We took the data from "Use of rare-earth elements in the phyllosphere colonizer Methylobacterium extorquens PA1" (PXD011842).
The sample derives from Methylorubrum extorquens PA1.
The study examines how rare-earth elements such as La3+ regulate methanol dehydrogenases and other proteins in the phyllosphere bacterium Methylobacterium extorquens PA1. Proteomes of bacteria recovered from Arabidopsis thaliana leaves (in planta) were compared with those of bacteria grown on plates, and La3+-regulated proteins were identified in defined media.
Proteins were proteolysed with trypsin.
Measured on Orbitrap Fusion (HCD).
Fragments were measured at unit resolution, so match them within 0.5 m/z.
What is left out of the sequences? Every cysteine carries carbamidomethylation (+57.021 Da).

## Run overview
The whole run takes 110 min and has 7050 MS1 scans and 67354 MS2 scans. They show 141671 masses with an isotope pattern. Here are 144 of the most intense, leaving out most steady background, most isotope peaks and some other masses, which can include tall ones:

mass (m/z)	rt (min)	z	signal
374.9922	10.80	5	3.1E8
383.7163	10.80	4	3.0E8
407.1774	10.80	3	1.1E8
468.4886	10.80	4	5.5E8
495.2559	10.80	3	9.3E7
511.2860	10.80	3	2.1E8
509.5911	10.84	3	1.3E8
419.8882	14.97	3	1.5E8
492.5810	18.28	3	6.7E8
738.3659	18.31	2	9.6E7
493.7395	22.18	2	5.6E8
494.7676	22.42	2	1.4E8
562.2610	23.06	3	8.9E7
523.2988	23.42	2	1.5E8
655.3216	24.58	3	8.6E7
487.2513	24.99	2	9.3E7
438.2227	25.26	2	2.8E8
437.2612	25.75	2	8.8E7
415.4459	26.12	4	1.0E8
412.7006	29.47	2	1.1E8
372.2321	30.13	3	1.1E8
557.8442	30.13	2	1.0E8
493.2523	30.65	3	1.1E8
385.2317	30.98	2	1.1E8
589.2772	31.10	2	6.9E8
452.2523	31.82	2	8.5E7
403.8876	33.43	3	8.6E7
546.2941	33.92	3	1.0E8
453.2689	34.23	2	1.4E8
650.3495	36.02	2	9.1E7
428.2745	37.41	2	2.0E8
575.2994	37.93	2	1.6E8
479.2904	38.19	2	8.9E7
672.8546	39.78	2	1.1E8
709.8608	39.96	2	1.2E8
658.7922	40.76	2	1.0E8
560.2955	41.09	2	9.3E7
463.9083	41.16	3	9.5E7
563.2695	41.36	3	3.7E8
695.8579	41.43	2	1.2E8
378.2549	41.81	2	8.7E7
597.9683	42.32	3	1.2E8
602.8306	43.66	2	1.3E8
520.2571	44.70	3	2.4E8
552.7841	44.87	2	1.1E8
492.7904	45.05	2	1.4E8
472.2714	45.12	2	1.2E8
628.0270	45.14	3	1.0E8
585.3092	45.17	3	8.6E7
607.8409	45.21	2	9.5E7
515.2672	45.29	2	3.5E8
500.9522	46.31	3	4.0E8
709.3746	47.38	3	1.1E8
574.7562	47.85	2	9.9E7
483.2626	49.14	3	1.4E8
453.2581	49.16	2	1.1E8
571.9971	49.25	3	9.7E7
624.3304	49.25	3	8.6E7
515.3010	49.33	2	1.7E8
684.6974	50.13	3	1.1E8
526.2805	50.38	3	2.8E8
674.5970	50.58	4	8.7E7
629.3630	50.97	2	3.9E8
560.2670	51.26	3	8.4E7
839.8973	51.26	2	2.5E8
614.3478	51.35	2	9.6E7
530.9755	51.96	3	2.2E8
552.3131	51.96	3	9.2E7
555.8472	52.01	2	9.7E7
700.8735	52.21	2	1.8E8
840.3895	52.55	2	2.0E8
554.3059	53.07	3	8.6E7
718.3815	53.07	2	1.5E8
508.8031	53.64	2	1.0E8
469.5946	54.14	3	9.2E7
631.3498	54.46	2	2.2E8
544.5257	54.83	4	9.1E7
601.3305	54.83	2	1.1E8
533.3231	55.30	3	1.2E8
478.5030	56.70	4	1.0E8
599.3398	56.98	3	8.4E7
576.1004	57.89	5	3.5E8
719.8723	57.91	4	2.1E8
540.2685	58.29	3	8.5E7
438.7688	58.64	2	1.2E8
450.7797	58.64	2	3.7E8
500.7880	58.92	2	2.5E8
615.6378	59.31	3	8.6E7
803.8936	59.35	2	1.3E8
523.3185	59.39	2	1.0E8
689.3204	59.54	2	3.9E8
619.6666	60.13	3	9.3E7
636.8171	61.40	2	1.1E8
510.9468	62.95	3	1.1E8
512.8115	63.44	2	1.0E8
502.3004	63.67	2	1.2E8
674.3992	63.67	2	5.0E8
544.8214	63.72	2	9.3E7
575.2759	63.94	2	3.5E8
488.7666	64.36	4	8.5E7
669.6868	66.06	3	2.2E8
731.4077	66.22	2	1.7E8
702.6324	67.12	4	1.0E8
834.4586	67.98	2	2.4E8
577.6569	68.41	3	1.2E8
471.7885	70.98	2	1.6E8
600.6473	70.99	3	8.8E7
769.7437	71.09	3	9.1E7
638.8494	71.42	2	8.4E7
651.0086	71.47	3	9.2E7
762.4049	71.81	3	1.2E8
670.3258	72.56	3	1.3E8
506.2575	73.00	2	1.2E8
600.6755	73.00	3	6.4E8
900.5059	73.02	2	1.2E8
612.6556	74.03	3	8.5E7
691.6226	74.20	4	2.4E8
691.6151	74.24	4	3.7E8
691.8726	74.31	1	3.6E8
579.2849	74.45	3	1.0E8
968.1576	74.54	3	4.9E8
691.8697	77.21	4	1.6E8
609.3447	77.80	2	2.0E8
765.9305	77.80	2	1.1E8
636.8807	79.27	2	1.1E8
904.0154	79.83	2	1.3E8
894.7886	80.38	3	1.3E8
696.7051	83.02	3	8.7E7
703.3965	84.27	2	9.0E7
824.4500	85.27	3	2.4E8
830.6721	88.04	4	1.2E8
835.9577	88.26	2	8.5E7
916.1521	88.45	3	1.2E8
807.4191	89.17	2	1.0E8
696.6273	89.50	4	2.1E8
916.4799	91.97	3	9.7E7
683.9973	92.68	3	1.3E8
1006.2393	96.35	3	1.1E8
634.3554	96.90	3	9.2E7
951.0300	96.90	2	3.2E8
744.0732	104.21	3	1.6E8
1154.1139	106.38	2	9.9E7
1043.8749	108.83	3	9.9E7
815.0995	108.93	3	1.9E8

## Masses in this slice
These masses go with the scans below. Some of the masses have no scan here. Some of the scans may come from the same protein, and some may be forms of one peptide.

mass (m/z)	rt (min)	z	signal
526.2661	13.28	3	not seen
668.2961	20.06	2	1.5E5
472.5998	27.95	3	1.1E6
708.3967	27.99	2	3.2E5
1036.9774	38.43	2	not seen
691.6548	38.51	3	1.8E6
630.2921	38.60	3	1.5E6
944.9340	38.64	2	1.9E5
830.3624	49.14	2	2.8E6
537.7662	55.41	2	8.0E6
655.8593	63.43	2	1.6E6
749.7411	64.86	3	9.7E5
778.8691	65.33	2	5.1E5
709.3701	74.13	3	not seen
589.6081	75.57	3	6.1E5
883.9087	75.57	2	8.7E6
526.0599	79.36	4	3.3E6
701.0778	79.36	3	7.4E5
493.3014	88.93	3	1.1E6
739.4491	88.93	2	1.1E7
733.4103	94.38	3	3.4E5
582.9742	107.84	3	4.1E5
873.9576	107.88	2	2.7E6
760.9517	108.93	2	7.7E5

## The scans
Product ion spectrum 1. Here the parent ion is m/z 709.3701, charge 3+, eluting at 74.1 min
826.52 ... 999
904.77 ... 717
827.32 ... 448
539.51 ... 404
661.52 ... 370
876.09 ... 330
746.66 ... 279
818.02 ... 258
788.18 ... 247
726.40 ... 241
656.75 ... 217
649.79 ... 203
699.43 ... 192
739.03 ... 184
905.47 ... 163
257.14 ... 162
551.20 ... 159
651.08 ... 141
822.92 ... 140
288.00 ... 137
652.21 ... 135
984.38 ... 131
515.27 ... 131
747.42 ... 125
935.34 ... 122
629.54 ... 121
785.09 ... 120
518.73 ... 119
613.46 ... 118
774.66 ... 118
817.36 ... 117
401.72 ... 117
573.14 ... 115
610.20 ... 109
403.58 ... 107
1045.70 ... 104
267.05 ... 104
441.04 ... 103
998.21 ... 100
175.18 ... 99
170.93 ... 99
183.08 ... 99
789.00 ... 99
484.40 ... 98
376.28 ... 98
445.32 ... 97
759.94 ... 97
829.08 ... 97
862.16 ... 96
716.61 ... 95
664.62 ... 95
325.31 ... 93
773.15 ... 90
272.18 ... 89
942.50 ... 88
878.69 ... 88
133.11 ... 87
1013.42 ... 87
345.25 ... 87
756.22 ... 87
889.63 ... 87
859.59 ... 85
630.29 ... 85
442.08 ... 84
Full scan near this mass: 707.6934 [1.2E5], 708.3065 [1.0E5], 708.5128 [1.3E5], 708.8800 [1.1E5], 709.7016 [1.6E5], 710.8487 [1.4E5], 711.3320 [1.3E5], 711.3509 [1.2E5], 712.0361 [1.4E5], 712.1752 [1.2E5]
What each peak is:
y1 +R	175.18
y2 +P	272.18
y10++	539.51
y12++ +ED	661.52
y14++ +GI	746.66
y15++ +C	826.52
y16++ +V	876.09
y17++ +G	904.77
y18++ +C	984.38
y19++ +G	1013.42
b4	376.28
Suggested sequence: TGCGVCGIEDLAALPIARPR
Estimated probability: 99%
Could also be: none
Protein: Sulfur carrier protein FdhD (fdhD, A0A2N9ANY1, Methylorubrum extorquens)

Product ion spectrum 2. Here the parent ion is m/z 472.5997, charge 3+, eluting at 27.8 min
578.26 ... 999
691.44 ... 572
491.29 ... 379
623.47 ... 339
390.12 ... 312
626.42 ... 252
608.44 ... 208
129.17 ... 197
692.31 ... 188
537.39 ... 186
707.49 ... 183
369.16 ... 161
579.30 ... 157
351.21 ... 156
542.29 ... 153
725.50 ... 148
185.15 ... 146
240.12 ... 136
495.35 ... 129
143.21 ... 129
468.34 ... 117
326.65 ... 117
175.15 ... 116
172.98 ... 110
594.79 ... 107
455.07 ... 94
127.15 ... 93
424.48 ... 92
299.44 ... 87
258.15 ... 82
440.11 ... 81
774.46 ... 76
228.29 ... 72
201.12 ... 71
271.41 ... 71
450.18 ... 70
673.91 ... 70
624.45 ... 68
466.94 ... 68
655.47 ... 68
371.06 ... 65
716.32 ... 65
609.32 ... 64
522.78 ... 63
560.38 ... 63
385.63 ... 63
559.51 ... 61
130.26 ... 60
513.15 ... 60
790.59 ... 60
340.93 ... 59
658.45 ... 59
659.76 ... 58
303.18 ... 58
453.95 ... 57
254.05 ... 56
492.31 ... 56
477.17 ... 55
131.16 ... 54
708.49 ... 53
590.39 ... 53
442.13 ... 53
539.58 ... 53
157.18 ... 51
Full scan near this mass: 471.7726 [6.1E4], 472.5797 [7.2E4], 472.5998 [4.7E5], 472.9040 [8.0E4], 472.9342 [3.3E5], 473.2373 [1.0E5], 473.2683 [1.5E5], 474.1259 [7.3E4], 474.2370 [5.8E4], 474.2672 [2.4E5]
What each peak is:
y1 +R	175.15
y2 +Q	303.18
y3 +S	390.12
y4 +T	491.29
y5 +S	578.26
y6 +I	691.44
y7 +V	790.59
b2 +EK	258.15
b6	626.42
b7 +V	725.50
y1-H2O	157.18
y5-H2O	560.38
b2-H2O	240.12
b5-H2O	495.35
b7-H2O	707.49
y4 13C	492.31
y5 13C	579.30
y6 13C	692.31
b7-H2O 13C	708.49
Suggested sequence: EKPGTIVISTSQR
Estimated probability: 99%
Could also be: none
Protein: L,D-transpeptidase (KEC54_18330, A0AAX3WB33, Methylorubrum extorquens)

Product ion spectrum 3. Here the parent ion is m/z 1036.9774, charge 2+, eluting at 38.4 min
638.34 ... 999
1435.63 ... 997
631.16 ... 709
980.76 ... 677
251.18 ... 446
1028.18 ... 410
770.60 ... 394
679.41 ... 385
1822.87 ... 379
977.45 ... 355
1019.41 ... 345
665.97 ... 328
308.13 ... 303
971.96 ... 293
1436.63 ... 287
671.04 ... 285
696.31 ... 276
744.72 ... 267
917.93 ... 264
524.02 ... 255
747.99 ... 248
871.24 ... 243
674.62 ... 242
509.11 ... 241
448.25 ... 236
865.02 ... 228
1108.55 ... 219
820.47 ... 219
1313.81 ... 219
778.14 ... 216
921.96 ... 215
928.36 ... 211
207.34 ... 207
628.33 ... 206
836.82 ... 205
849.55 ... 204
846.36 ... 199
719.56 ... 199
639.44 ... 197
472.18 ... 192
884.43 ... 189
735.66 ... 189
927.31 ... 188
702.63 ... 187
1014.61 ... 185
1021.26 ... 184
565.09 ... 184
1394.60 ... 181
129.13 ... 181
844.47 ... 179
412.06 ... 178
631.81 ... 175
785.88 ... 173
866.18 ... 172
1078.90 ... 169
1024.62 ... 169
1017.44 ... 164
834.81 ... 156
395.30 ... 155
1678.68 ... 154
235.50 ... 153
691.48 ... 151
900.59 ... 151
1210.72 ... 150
What each peak is:
y3 +CIR	448.25
y6 +SSG	679.41
y8 +AV	849.55
y10 +GA	977.45
y11 +M	1108.55
y14 +PET	1435.63
y16 +NE	1678.68
y18 +GS	1822.87
y19++ +H	980.76
b2 +IH	251.18
b3 +G	308.13
b4 +S	395.30
b5 +N	509.11
b6 +E	638.34
b14	1394.60
b8-H2O	846.36
p-H2O++	1028.18
b6 13C	639.44
y14 13C	1436.63
Suggested sequence: IHGSNEPETMGAAVSSGCIR
Estimated probability: 99%
Could also be: none
Protein: L,D-transpeptidase (KEC54_18330, A0AAX3WB33, Methylorubrum extorquens)

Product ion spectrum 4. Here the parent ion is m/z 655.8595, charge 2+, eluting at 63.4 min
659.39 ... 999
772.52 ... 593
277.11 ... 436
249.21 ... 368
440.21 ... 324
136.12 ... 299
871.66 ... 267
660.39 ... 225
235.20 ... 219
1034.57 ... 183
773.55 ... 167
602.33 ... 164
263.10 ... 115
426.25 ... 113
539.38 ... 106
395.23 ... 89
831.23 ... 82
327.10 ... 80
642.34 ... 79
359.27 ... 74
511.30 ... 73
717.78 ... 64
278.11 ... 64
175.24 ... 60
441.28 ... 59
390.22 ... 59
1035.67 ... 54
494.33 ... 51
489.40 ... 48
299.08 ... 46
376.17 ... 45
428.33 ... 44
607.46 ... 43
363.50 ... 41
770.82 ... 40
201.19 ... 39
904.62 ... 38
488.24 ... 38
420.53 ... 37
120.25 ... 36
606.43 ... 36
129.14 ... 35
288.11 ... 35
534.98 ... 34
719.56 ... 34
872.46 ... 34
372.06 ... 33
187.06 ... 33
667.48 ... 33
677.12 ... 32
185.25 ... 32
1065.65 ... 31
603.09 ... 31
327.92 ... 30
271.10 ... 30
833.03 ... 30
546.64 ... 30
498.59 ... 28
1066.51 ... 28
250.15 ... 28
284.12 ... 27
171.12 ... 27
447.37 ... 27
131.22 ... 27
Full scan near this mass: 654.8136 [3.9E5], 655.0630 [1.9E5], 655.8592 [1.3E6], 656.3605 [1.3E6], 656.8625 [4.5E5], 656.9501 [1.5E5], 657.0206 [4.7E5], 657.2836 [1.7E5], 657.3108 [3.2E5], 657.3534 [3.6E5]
What each peak is:
y1 +R	175.24
y2 +I	288.11
y3 +A	359.27
y4 +E	488.24
y6 +GG	602.33
y7 +G	659.39
y8 +L	772.52
y9 +V	871.66
y10 +Y	1034.57
b2 +LY	277.11
b3 +Y	440.21
b4 +V	539.38
y7-NH3	642.34
a2	249.21
a4	511.30
imm(Y)	136.12
b3 13C	441.28
y7 13C	660.39
y8 13C	773.55
y9 13C	872.46
y10 13C	1035.67
Suggested sequence: LYYVLGGGEAIR
Estimated probability: 99%
Could also be: none
Protein: L,D-transpeptidase (KEC54_18330, A0AAX3WB33, Methylorubrum extorquens)

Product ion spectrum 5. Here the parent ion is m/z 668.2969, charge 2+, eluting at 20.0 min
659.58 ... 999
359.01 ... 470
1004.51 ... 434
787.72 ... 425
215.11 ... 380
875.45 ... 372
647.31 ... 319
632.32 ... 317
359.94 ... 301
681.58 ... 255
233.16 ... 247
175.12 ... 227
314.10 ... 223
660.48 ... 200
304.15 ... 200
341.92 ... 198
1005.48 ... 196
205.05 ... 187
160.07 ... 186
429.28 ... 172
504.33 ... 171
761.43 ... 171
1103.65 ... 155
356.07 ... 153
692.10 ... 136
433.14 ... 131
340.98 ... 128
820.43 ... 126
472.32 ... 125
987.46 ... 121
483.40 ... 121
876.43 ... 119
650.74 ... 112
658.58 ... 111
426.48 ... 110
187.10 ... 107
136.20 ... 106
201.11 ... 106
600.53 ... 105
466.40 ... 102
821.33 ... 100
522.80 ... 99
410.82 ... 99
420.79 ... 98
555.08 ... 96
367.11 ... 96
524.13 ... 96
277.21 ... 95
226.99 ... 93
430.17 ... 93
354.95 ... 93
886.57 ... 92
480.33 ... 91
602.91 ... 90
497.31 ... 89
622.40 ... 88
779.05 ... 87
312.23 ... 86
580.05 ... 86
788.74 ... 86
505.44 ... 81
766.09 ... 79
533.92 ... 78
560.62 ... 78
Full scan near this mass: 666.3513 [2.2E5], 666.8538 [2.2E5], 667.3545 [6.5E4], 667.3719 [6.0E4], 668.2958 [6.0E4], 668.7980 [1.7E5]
What each peak is:
y1 +R	175.12
y4 +AEE	504.33
y5 +Q	632.32
y6 +E	761.43
y7 +N	875.45
y8 +E	1004.51
y9 +V	1103.65
y10++ +T	602.91
b2 +MT	233.16
y8-NH3	987.46
b2-H2O	215.11
y2 or a3	304.15
y3 or a4	433.14
p-H2O++	659.58
y7 13C	876.43
y8 13C	1005.48
Suggested sequence: MTVENEQAEER
Estimated probability: 99%
Could also be: none
Protein: DNA primase (dnaG, A0A2N9AY96, Methylorubrum extorquens)

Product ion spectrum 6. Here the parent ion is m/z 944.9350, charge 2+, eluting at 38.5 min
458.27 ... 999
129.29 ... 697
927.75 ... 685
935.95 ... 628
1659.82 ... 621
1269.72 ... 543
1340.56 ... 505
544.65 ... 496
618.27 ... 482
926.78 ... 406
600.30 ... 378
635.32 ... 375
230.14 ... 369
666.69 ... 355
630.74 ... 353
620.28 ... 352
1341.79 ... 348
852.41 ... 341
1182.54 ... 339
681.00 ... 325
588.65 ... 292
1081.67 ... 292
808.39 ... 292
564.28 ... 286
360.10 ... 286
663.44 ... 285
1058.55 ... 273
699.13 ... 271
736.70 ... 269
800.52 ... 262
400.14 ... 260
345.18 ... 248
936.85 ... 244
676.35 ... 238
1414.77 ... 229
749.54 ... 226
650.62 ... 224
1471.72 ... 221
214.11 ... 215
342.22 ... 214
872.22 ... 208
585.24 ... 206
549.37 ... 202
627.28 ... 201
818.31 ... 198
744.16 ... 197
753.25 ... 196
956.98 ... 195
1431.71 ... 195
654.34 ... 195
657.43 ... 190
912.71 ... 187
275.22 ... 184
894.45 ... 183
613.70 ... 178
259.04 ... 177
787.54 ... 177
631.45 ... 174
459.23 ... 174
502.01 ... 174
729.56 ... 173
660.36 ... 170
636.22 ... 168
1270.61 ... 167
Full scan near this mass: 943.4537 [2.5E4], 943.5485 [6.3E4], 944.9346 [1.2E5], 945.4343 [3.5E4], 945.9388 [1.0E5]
What each peak is:
y4	458.27
y5 +C	618.27
y7 +AY	852.41
y10 +TND	1182.54
y11 +S	1269.72
y11++	635.32
y12 +A	1340.56
y13 +M	1471.72
y15 +GM	1659.82
b2 +TK	230.14
b5 +GMM	549.37
b6 +A	620.28
b8 +ST	808.39
b13	1431.71
y5-H2O	600.30
b4-H2O	400.14
a3	259.04
y16++ or a9	894.45
p-H2O++	935.95
y4 13C	459.23
y11 13C	1270.61
Suggested sequence: TKGMMASTNDAYCPTLK
Estimated probability: 99%
Could also be: none
Protein: Formylmethanofuran--tetrahydromethanopterin formyltransferase (ffsA, A0ABF7PFI7, Methylorubrum extorquens)

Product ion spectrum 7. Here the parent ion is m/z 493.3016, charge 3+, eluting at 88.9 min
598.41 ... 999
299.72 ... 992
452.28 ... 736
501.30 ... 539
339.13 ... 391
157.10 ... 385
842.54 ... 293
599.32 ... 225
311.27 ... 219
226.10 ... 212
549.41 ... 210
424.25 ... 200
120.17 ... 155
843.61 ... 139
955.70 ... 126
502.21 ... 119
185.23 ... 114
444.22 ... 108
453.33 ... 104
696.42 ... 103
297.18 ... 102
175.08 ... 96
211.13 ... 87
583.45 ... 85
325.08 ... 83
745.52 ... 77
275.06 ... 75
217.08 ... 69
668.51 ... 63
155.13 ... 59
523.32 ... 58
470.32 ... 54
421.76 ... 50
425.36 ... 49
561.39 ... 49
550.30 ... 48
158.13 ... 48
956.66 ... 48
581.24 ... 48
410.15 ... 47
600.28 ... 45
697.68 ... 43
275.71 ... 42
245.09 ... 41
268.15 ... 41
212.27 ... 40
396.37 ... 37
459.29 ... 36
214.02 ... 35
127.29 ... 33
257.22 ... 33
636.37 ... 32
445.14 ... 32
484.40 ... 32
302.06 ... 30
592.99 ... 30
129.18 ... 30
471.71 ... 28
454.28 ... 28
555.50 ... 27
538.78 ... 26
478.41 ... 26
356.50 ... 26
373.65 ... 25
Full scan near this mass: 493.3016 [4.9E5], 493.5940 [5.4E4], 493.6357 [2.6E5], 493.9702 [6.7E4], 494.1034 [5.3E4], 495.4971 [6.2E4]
What each peak is:
y1 +R	175.08
y4 +GIV	444.22
y5 +G	501.30
y6 +P	598.41
y6++	299.72
y7 +F	745.52
y8 +P	842.54
y8++	421.76
y9 +L	955.70
y9++	478.41
b2 +AI	185.23
b4 +PG	339.13
b5 +A	410.15
b6 +I	523.32
b7 +L	636.37
y2-NH3	257.22
a4	311.27
a2 or y1-H2O	157.10
imm(F)	120.17
y4 13C	445.14
y5 13C	502.21
y6 13C	599.32
y8 13C	843.61
y9 13C	956.66
Suggested sequence: AIPGAILPFPGGIVR
Estimated probability: 99%
Could also be: none
Protein: Formylmethanofuran--tetrahydromethanopterin formyltransferase (ffsA, A0ABF7PFI7, Methylorubrum extorquens)

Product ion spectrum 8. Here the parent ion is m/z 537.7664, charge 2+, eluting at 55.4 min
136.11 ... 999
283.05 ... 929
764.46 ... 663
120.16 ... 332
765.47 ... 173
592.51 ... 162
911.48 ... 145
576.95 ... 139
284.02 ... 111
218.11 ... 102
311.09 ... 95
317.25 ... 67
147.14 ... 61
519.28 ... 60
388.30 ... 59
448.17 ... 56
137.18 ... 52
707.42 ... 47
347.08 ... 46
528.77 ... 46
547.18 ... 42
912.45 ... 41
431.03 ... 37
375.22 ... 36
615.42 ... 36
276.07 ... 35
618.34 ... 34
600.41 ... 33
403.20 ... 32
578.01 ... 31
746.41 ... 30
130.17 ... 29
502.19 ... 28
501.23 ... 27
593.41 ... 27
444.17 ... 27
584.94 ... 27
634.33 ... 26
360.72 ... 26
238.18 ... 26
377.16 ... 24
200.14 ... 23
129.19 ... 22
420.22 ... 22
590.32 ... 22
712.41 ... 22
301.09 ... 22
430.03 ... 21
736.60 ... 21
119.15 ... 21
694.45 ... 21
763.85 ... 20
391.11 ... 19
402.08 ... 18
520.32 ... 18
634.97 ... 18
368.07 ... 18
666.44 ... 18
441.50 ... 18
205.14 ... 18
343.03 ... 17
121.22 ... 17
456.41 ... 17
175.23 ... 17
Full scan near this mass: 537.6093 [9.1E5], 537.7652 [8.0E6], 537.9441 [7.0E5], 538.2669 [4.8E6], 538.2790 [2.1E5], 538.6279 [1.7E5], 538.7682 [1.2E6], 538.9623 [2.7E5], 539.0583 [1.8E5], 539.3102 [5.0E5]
What each peak is:
y1 +K	147.14
y2 +A	218.11
y3 +V	317.25
y4 +A	388.30
y6 +GF	592.51
y7 +D	707.42
y8 +G	764.46
y9 +F	911.48
b2 +YF	311.09
y1-H2O	129.19
y1-NH3	130.17
y2-H2O	200.14
y8-H2O	746.41
a2	283.05
p-H2O++	528.77
imm(F)	120.16
y6 13C	593.41
y8 13C	765.47
y9 13C	912.45
Suggested sequence: YFGDGFAVAK
Estimated probability: 99%
Could also be: none
Protein: Formylmethanofuran--tetrahydromethanopterin formyltransferase (ffsA, A0ABF7PFI7, Methylorubrum extorquens)

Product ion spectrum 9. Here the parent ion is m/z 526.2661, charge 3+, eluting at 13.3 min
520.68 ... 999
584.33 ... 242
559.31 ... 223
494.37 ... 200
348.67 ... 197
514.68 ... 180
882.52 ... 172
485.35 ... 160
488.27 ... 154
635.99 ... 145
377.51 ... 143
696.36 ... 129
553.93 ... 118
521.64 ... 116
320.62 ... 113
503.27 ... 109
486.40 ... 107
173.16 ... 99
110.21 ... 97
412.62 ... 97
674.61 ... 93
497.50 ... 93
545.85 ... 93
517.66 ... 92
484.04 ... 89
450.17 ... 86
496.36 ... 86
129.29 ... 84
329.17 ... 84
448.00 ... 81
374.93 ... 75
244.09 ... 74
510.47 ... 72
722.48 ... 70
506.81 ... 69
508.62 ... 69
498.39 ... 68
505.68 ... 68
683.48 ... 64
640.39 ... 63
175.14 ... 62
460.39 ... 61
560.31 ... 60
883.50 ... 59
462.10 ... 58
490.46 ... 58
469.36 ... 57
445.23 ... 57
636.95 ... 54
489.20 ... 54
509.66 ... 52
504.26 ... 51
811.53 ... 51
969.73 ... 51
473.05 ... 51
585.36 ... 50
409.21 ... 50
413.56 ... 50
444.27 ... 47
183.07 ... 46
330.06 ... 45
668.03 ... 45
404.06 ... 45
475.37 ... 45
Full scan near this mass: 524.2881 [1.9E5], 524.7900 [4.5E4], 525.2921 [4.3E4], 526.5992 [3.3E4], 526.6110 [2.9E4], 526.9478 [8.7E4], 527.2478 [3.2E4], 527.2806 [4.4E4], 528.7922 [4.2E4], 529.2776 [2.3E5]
What each peak is:
y1 +R	175.14
y4 +QAE	503.27
y5 +H	640.39
y5++	320.62
y6++ +L	377.51
y7 +E	882.52
y8++ +S	485.35
y9++ +H	553.93
y12++ +GAL	674.61
y12+++	450.17
b7++	348.67
b8++ +E	412.62
b9++ +L	469.36
p-H2O+++	520.68
imm(H)	110.21
y7 13C	883.50
Suggested sequence: QTGALHSELHQAER
Estimated probability: 99%
Could also be: none
Protein: DNA primase (dnaG, A0A2N9AY96, Methylorubrum extorquens)

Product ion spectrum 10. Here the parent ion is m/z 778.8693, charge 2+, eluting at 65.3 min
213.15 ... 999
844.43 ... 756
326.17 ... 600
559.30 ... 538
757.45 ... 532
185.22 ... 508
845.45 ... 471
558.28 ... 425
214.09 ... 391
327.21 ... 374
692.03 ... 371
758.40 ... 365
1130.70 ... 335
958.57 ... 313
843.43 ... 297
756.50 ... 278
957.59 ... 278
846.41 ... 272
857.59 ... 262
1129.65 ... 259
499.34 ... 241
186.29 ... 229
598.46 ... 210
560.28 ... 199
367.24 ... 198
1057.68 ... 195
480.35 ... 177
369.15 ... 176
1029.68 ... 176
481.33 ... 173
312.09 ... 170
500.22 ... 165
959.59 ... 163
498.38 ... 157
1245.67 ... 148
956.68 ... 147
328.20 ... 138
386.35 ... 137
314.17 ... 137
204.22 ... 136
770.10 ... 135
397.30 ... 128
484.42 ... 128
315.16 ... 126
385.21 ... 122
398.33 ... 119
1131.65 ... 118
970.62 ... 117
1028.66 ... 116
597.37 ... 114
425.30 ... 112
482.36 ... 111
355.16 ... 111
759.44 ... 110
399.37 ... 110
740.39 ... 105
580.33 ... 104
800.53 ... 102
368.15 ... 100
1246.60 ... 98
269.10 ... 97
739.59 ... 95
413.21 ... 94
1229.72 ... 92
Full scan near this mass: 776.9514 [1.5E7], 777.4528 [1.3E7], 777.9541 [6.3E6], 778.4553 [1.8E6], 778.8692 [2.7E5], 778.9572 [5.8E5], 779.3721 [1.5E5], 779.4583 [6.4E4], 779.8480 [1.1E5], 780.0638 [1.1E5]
What each peak is: none made
Suggested sequence: not identified

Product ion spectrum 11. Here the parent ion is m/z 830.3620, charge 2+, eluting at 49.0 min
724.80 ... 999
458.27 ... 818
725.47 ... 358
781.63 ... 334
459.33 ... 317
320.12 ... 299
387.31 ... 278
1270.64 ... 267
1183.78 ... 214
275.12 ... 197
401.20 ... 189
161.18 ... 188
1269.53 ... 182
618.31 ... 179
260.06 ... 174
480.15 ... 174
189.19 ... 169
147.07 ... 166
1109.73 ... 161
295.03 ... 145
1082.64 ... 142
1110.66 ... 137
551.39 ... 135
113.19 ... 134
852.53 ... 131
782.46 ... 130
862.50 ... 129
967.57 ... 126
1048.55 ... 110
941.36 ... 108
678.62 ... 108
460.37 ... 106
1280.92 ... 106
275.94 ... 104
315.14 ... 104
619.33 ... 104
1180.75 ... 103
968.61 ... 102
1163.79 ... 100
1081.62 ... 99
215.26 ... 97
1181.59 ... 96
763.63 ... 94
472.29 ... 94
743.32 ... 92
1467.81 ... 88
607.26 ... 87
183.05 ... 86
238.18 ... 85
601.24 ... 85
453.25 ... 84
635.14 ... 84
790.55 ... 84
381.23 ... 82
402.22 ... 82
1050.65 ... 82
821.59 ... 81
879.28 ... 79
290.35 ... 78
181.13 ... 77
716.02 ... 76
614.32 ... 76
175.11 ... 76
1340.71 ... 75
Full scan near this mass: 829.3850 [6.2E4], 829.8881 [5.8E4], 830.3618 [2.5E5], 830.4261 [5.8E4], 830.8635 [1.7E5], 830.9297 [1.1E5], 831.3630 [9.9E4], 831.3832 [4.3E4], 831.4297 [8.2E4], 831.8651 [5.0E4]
Relative to scan 6, the neutral mass is about 229.15 Da lighter. Recurring here: scan 6's y4, y5, y7, y11 and y12. Moved by the same mass: that scan's b5 to 320.12 (b3 here).
What each peak is:
y1 +K	147.07
y2 +L	260.06
y4 +PT	458.27
y5 +C	618.31
y7 +AY	852.53
y8 +D	967.57
y9 +N	1081.62
y11 +ST	1269.53
y12 +A	1340.71
b2 +GM	189.19
b3 +M	320.12
b9	879.28
y5-NH3	601.24
a2	161.18
p-H2O++	821.59
y4 13C	459.33
Suggested sequence: GMMASTNDAYCPTLK
Estimated probability: 99%
Could also be: none
Protein: Formylmethanofuran--tetrahydromethanopterin formyltransferase (ffsA, A0ABF7PFI7, Methylorubrum extorquens)

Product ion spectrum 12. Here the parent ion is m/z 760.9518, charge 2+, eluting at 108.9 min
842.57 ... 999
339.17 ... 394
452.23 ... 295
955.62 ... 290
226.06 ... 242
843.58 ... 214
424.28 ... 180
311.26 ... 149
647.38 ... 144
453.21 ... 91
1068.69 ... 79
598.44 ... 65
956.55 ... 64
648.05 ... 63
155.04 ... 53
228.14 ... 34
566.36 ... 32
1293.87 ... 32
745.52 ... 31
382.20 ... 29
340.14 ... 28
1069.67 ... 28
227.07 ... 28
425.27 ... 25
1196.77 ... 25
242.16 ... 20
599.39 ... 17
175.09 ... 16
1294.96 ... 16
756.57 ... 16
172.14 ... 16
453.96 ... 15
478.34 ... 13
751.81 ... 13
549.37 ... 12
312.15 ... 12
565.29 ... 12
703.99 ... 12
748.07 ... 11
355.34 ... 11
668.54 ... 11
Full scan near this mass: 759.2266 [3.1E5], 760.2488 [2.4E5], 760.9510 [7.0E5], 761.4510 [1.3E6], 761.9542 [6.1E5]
Compared with scan 7, this peptide measures about 43.01 Da heavier. The peaks in common include scan 7's y6, y7, y8 and y9. Shifted by that mass: scan 7's b2 to 228.14, b4 to 382.20, b6 to 566.36.
What each peak is:
y6	598.44
y7 +F	745.52
y8 +P	842.57
y9 +L	955.62
y10 +I	1068.69
y12 +GA	1196.77
y13 +P	1293.87
y13++	647.38
b2 +(+43.01)-AI	228.14
b4 +PG	382.20
b6 +AI	566.36
y6 13C	599.39
y8 13C	843.58
y9 13C	956.55
y10 13C	1069.67
y13 13C	1294.96
Suggested sequence: (+43.01)-AIPGAILPFPGGIVR
Estimated probability: 85%
Could also be: none
Protein: Formylmethanofuran--tetrahydromethanopterin formyltransferase (ffsA, A0ABF7PFI7, Methylorubrum extorquens)

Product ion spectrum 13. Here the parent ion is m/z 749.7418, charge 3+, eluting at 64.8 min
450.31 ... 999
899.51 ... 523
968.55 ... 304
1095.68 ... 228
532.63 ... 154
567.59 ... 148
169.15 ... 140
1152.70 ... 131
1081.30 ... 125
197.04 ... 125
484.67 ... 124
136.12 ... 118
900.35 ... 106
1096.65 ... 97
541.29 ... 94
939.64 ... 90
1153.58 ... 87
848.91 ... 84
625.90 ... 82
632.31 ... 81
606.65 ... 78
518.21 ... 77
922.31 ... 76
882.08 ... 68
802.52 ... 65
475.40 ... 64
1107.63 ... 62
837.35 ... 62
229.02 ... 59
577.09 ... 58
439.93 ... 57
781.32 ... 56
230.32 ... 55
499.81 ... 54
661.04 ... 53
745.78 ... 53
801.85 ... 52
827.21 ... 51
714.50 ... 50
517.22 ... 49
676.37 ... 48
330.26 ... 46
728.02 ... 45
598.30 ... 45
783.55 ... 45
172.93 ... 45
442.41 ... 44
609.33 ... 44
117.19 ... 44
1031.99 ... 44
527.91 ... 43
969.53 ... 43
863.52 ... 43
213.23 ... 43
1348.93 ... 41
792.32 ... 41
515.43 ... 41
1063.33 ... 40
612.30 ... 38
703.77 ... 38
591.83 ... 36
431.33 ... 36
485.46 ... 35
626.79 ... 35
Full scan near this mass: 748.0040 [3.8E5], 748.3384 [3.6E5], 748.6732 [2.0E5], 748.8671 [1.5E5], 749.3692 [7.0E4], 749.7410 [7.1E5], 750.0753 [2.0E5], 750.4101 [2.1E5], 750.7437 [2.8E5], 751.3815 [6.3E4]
What each peak is: none made
Suggested sequence: not identified

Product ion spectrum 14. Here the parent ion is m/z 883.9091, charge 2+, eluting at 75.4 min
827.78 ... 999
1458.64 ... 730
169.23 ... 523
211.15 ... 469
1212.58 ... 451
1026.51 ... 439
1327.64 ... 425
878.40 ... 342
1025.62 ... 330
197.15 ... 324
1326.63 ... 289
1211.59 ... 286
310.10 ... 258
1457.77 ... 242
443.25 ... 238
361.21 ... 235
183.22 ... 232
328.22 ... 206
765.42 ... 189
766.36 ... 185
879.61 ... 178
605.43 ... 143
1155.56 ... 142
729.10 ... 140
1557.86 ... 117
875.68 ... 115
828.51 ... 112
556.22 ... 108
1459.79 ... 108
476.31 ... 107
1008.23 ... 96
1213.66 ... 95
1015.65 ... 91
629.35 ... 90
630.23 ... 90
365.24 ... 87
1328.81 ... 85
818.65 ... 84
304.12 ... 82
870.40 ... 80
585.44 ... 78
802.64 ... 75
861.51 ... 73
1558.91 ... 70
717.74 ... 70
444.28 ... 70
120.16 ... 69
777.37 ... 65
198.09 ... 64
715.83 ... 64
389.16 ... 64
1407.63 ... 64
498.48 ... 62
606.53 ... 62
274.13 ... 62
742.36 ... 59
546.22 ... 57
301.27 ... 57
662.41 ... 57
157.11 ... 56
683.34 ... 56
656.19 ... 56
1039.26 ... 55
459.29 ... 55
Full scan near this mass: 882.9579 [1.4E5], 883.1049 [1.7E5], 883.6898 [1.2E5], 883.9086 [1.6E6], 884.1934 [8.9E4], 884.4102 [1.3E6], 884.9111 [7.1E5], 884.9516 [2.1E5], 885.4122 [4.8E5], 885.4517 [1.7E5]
What each peak is:
y2 +VR	274.13
y3 +S	361.21
y4 +D	476.31
y5 +E	605.43
y6 +C	765.42
y7 +L	878.40
y8 +F	1025.62
y10 +GE	1211.59
y11 +D	1326.63
y12 +M	1457.77
y14++ +PV	827.78
b2 +IP	211.15
b3 +V	310.10
b5 +MD	556.22
b7 +GE	742.36
y1-H2O	157.11
y4-NH3	459.29
y14-H2O++	818.65
a2	183.22
a6	585.44
imm(F)	120.16
Suggested sequence: IPVMDGEFLCEDSVR
Estimated probability: 99%
Could also be: none
Protein: Formylmethanofuran--tetrahydromethanopterin formyltransferase (ffsA, A0ABF7PFI7, Methylorubrum extorquens)

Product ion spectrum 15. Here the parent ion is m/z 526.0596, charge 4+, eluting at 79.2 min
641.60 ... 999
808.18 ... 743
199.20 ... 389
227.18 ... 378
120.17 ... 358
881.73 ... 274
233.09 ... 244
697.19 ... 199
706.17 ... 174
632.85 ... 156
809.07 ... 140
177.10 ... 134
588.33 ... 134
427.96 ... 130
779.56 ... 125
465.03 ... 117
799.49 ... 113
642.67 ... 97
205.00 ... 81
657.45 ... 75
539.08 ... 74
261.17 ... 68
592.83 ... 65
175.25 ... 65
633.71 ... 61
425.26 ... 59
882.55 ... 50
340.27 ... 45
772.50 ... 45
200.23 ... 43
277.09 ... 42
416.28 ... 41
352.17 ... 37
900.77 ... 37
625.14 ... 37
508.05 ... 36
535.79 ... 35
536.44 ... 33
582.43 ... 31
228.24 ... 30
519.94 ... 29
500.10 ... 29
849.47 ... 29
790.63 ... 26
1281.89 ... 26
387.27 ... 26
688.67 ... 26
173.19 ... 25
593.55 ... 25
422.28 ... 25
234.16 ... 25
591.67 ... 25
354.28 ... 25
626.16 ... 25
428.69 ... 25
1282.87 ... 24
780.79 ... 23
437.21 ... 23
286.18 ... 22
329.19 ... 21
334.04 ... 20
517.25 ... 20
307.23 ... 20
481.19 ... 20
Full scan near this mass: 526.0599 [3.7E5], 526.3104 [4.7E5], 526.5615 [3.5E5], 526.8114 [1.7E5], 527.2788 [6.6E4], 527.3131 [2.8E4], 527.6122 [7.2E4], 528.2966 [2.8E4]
What each peak is:
y1 +R	175.25
y3 +LK	416.28
y5 +QL	657.45
y5++	329.19
y6 +D	772.50
y11	1281.89
y11++	641.60
y11+++	427.96
y12++ +E	706.17
y13++ +F	779.56
y14++ +G	808.18
y15++ +F	881.73
y15+++	588.33
b2 +IL	227.18
b3 +L	340.27
y2-NH3	286.18
y12-H2O++	697.19
y12-H2O+++	465.03
a2	199.20
y11-NH3++ or y11-H2O++	632.85
imm(F)	120.17
y11 13C	1282.87
Suggested sequence: ILLFGFEPNGLKDQLLKR
Estimated probability: 99%
Could also be: none
Protein: Formylmethanofuran--tetrahydromethanopterin formyltransferase (ffsA, A0ABF7PFI7, Methylorubrum extorquens)

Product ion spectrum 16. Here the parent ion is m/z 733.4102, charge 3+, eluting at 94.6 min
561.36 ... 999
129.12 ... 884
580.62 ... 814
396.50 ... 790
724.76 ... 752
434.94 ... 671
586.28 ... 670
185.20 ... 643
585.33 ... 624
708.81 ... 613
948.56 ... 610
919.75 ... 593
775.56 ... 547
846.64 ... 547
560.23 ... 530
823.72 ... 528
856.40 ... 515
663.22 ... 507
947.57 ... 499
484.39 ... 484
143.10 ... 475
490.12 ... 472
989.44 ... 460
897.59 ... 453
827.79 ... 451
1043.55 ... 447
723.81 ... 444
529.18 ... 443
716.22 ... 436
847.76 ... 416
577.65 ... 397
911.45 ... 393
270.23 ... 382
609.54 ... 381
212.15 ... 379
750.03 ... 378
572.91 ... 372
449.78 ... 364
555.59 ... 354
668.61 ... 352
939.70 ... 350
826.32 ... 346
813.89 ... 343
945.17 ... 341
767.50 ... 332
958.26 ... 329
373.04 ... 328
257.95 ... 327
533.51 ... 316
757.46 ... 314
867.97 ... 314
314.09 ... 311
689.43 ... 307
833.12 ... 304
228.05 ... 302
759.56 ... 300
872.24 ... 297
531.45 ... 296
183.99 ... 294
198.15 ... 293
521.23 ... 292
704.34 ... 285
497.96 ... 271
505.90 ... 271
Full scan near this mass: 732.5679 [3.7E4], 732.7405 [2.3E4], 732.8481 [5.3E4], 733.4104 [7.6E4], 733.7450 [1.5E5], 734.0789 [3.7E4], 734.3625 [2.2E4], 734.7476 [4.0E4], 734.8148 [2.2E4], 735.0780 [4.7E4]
What each peak is:
y4	490.12
y5 +A	561.36
y7 +LT	775.56
y8 +A	846.64
y9 +T	947.57
b9++	434.94
b10 +A	939.70
b11++ +A	505.90
b15-NH3++ or y21+++	704.34
Suggested sequence: SGKGPQVTLAAIQTALTALSDR
Estimated probability: 90%
Could also be: none
Protein: Sulfur carrier protein FdhD (fdhD, A0A2N9ANY1, Methylorubrum extorquens)

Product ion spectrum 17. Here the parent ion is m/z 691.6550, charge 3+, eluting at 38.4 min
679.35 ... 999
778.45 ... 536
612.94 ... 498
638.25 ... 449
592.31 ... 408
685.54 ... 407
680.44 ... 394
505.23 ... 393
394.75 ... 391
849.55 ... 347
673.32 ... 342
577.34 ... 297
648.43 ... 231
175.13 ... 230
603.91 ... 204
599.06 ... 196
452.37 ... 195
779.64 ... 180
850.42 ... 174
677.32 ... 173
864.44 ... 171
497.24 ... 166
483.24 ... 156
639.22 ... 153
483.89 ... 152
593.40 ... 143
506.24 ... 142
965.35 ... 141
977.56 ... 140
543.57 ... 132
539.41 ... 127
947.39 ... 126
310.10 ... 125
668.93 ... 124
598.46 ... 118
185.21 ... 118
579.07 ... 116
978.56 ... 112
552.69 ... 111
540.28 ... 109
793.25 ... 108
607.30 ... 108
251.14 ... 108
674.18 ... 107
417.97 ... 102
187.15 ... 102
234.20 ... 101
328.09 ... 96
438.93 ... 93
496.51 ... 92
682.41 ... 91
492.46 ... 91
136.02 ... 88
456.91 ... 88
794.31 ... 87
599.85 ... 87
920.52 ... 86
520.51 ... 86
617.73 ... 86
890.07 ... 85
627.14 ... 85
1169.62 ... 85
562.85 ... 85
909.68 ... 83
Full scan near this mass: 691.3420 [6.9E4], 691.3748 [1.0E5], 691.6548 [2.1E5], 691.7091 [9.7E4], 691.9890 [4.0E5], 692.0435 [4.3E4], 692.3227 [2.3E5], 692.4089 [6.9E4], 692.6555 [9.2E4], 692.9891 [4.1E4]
The same neutral mass as scan 3, in a different charge state and at about the same time. The peaks in common include scan 3's b2, b6, y6, y8 and y10.
What each peak is:
y1 +R	175.13
y4 +GCI	505.23
y5 +S	592.31
y6 +S	679.35
y7 +V	778.45
y8 +A	849.55
y9 +A	920.52
y10 +G	977.56
b2 +IH	251.14
b6	638.25
b8 +PE	864.44
b9 +T	965.35
b9++	483.24
b11++ +MG	577.34
b12++ +A	612.94
b13++ +A	648.43
b9-H2O	947.39
b12-H2O++	603.91
p-H2O+++	685.54
y4 13C	506.24
y5 13C	593.40
b6 13C	639.22
y6 13C	680.44
y7 13C	779.64
y8 13C	850.42
y10 13C	978.56
Suggested sequence: IHGSNEPETMGAAVSSGCIR
Estimated probability: 99%
Could also be: none
Protein: L,D-transpeptidase (KEC54_18330, A0AAX3WB33, Methylorubrum extorquens)

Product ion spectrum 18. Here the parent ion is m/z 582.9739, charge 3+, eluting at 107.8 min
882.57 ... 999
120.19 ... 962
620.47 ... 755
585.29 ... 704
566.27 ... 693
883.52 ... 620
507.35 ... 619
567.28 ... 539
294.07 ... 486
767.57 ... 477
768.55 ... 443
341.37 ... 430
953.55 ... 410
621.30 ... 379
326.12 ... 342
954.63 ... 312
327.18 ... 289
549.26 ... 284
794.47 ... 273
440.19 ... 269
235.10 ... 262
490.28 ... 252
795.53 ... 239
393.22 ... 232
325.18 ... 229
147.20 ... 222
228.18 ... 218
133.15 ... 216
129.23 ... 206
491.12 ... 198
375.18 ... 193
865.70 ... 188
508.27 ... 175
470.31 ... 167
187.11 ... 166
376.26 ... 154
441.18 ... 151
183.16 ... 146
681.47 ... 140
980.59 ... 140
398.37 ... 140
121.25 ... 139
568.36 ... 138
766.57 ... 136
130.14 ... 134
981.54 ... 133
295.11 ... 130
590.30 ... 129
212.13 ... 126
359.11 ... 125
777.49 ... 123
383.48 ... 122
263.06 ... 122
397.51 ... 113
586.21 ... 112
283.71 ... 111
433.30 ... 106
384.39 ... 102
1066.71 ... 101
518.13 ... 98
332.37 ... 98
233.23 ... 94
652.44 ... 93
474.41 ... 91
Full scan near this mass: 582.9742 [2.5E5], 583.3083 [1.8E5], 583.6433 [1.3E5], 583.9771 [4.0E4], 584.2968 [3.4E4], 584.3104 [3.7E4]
What each peak is:
y1 +K	147.20
y2 +F	294.07
y3 +V	393.22
y4 +N	507.35
y5 +I	620.47
y6 +F	767.57
y7 +D	882.57
y8 +A	953.55
y9 +L	1066.71
b2 +NP	212.13
b3 +L	325.18
b4 +D	440.19
b7 +SGP	681.47
b7++	341.37
b8 +L	794.47
b9++ +A	433.30
b10 +D	980.59
y1-H2O	129.23
y4-NH3	490.28
b6-H2O	566.27
imm(F)	120.19
y4 13C	508.27
y5 13C	621.30
y7 13C	883.52
y8 13C	954.63
Suggested sequence: NPLDSGPLADFINVFK
Estimated probability: 99%
Could also be: none
Protein: L,D-transpeptidase (KEC54_18330, A0AAX3WB33, Methylorubrum extorquens)

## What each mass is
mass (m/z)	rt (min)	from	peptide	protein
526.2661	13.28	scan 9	QTGALHSELHQAER	dnaG
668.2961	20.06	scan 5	MTVENEQAEER	dnaG
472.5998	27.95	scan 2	EKPGTIVISTSQR	L,D-transpeptidase (A0AAX3WB33)
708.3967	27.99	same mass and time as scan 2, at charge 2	EKPGTIVISTSQR	L,D-transpeptidase (A0AAX3WB33)
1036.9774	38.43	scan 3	IHGSNEPETMGAAVSSGCIR	L,D-transpeptidase (A0AAX3WB33)
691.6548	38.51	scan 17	IHGSNEPETMGAAVSSGCIR	L,D-transpeptidase (A0AAX3WB33)
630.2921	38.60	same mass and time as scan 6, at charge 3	TKGMMASTNDAYCPTLK	ffsA
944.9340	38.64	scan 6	TKGMMASTNDAYCPTLK	ffsA
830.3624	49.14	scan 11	GMMASTNDAYCPTLK	ffsA
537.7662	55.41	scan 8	YFGDGFAVAK	ffsA
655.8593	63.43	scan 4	LYYVLGGGEAIR	L,D-transpeptidase (A0AAX3WB33)
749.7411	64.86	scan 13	unassigned	-
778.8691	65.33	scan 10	unassigned	-
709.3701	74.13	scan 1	TGCGVCGIEDLAALPIARPR	fdhD
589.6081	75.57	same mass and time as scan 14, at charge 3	IPVMDGEFLCEDSVR	ffsA
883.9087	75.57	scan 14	IPVMDGEFLCEDSVR	ffsA
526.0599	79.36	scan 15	ILLFGFEPNGLKDQLLKR	ffsA
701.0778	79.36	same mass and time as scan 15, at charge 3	ILLFGFEPNGLKDQLLKR	ffsA
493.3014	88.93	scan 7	AIPGAILPFPGGIVR	ffsA
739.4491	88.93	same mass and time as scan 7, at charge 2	AIPGAILPFPGGIVR	ffsA
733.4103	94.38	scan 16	SGKGPQVTLAAIQTALTALSDR	fdhD
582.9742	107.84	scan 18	NPLDSGPLADFINVFK	L,D-transpeptidase (A0AAX3WB33)
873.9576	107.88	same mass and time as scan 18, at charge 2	NPLDSGPLADFINVFK	L,D-transpeptidase (A0AAX3WB33)
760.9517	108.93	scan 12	(+43.01)-AIPGAILPFPGGIVR	ffsA

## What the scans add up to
- Scans 1 and 16: 2 peptides of Sulfur carrier protein FdhD (fdhD, A0A2N9ANY1, Methylorubrum extorquens). These scans cover residues 132-173 of its 295 residues.
- Scans 2, 3, 4, 17 and 18: 4 peptides of L,D-transpeptidase (KEC54_18330, A0AAX3WB33, Methylorubrum extorquens). These scans cover residues 36-51, 66-78, 80-91 and 157-176 of its 199 residues.
- Scans 5 and 9: 2 peptides of DNA primase (dnaG, A0A2N9AY96, Methylorubrum extorquens). These scans cover residues 98-108 and 591-604 of its 641 residues.
- Scans 6, 7, 8, 11, 12, 14 and 15: 6 peptides of Formylmethanofuran--tetrahydromethanopterin formyltransferase (ffsA, A0ABF7PFI7, Methylorubrum extorquens). These scans cover residues 77-94, 125-134, 149-163, 197-211 and 220-236 of its 311 residues.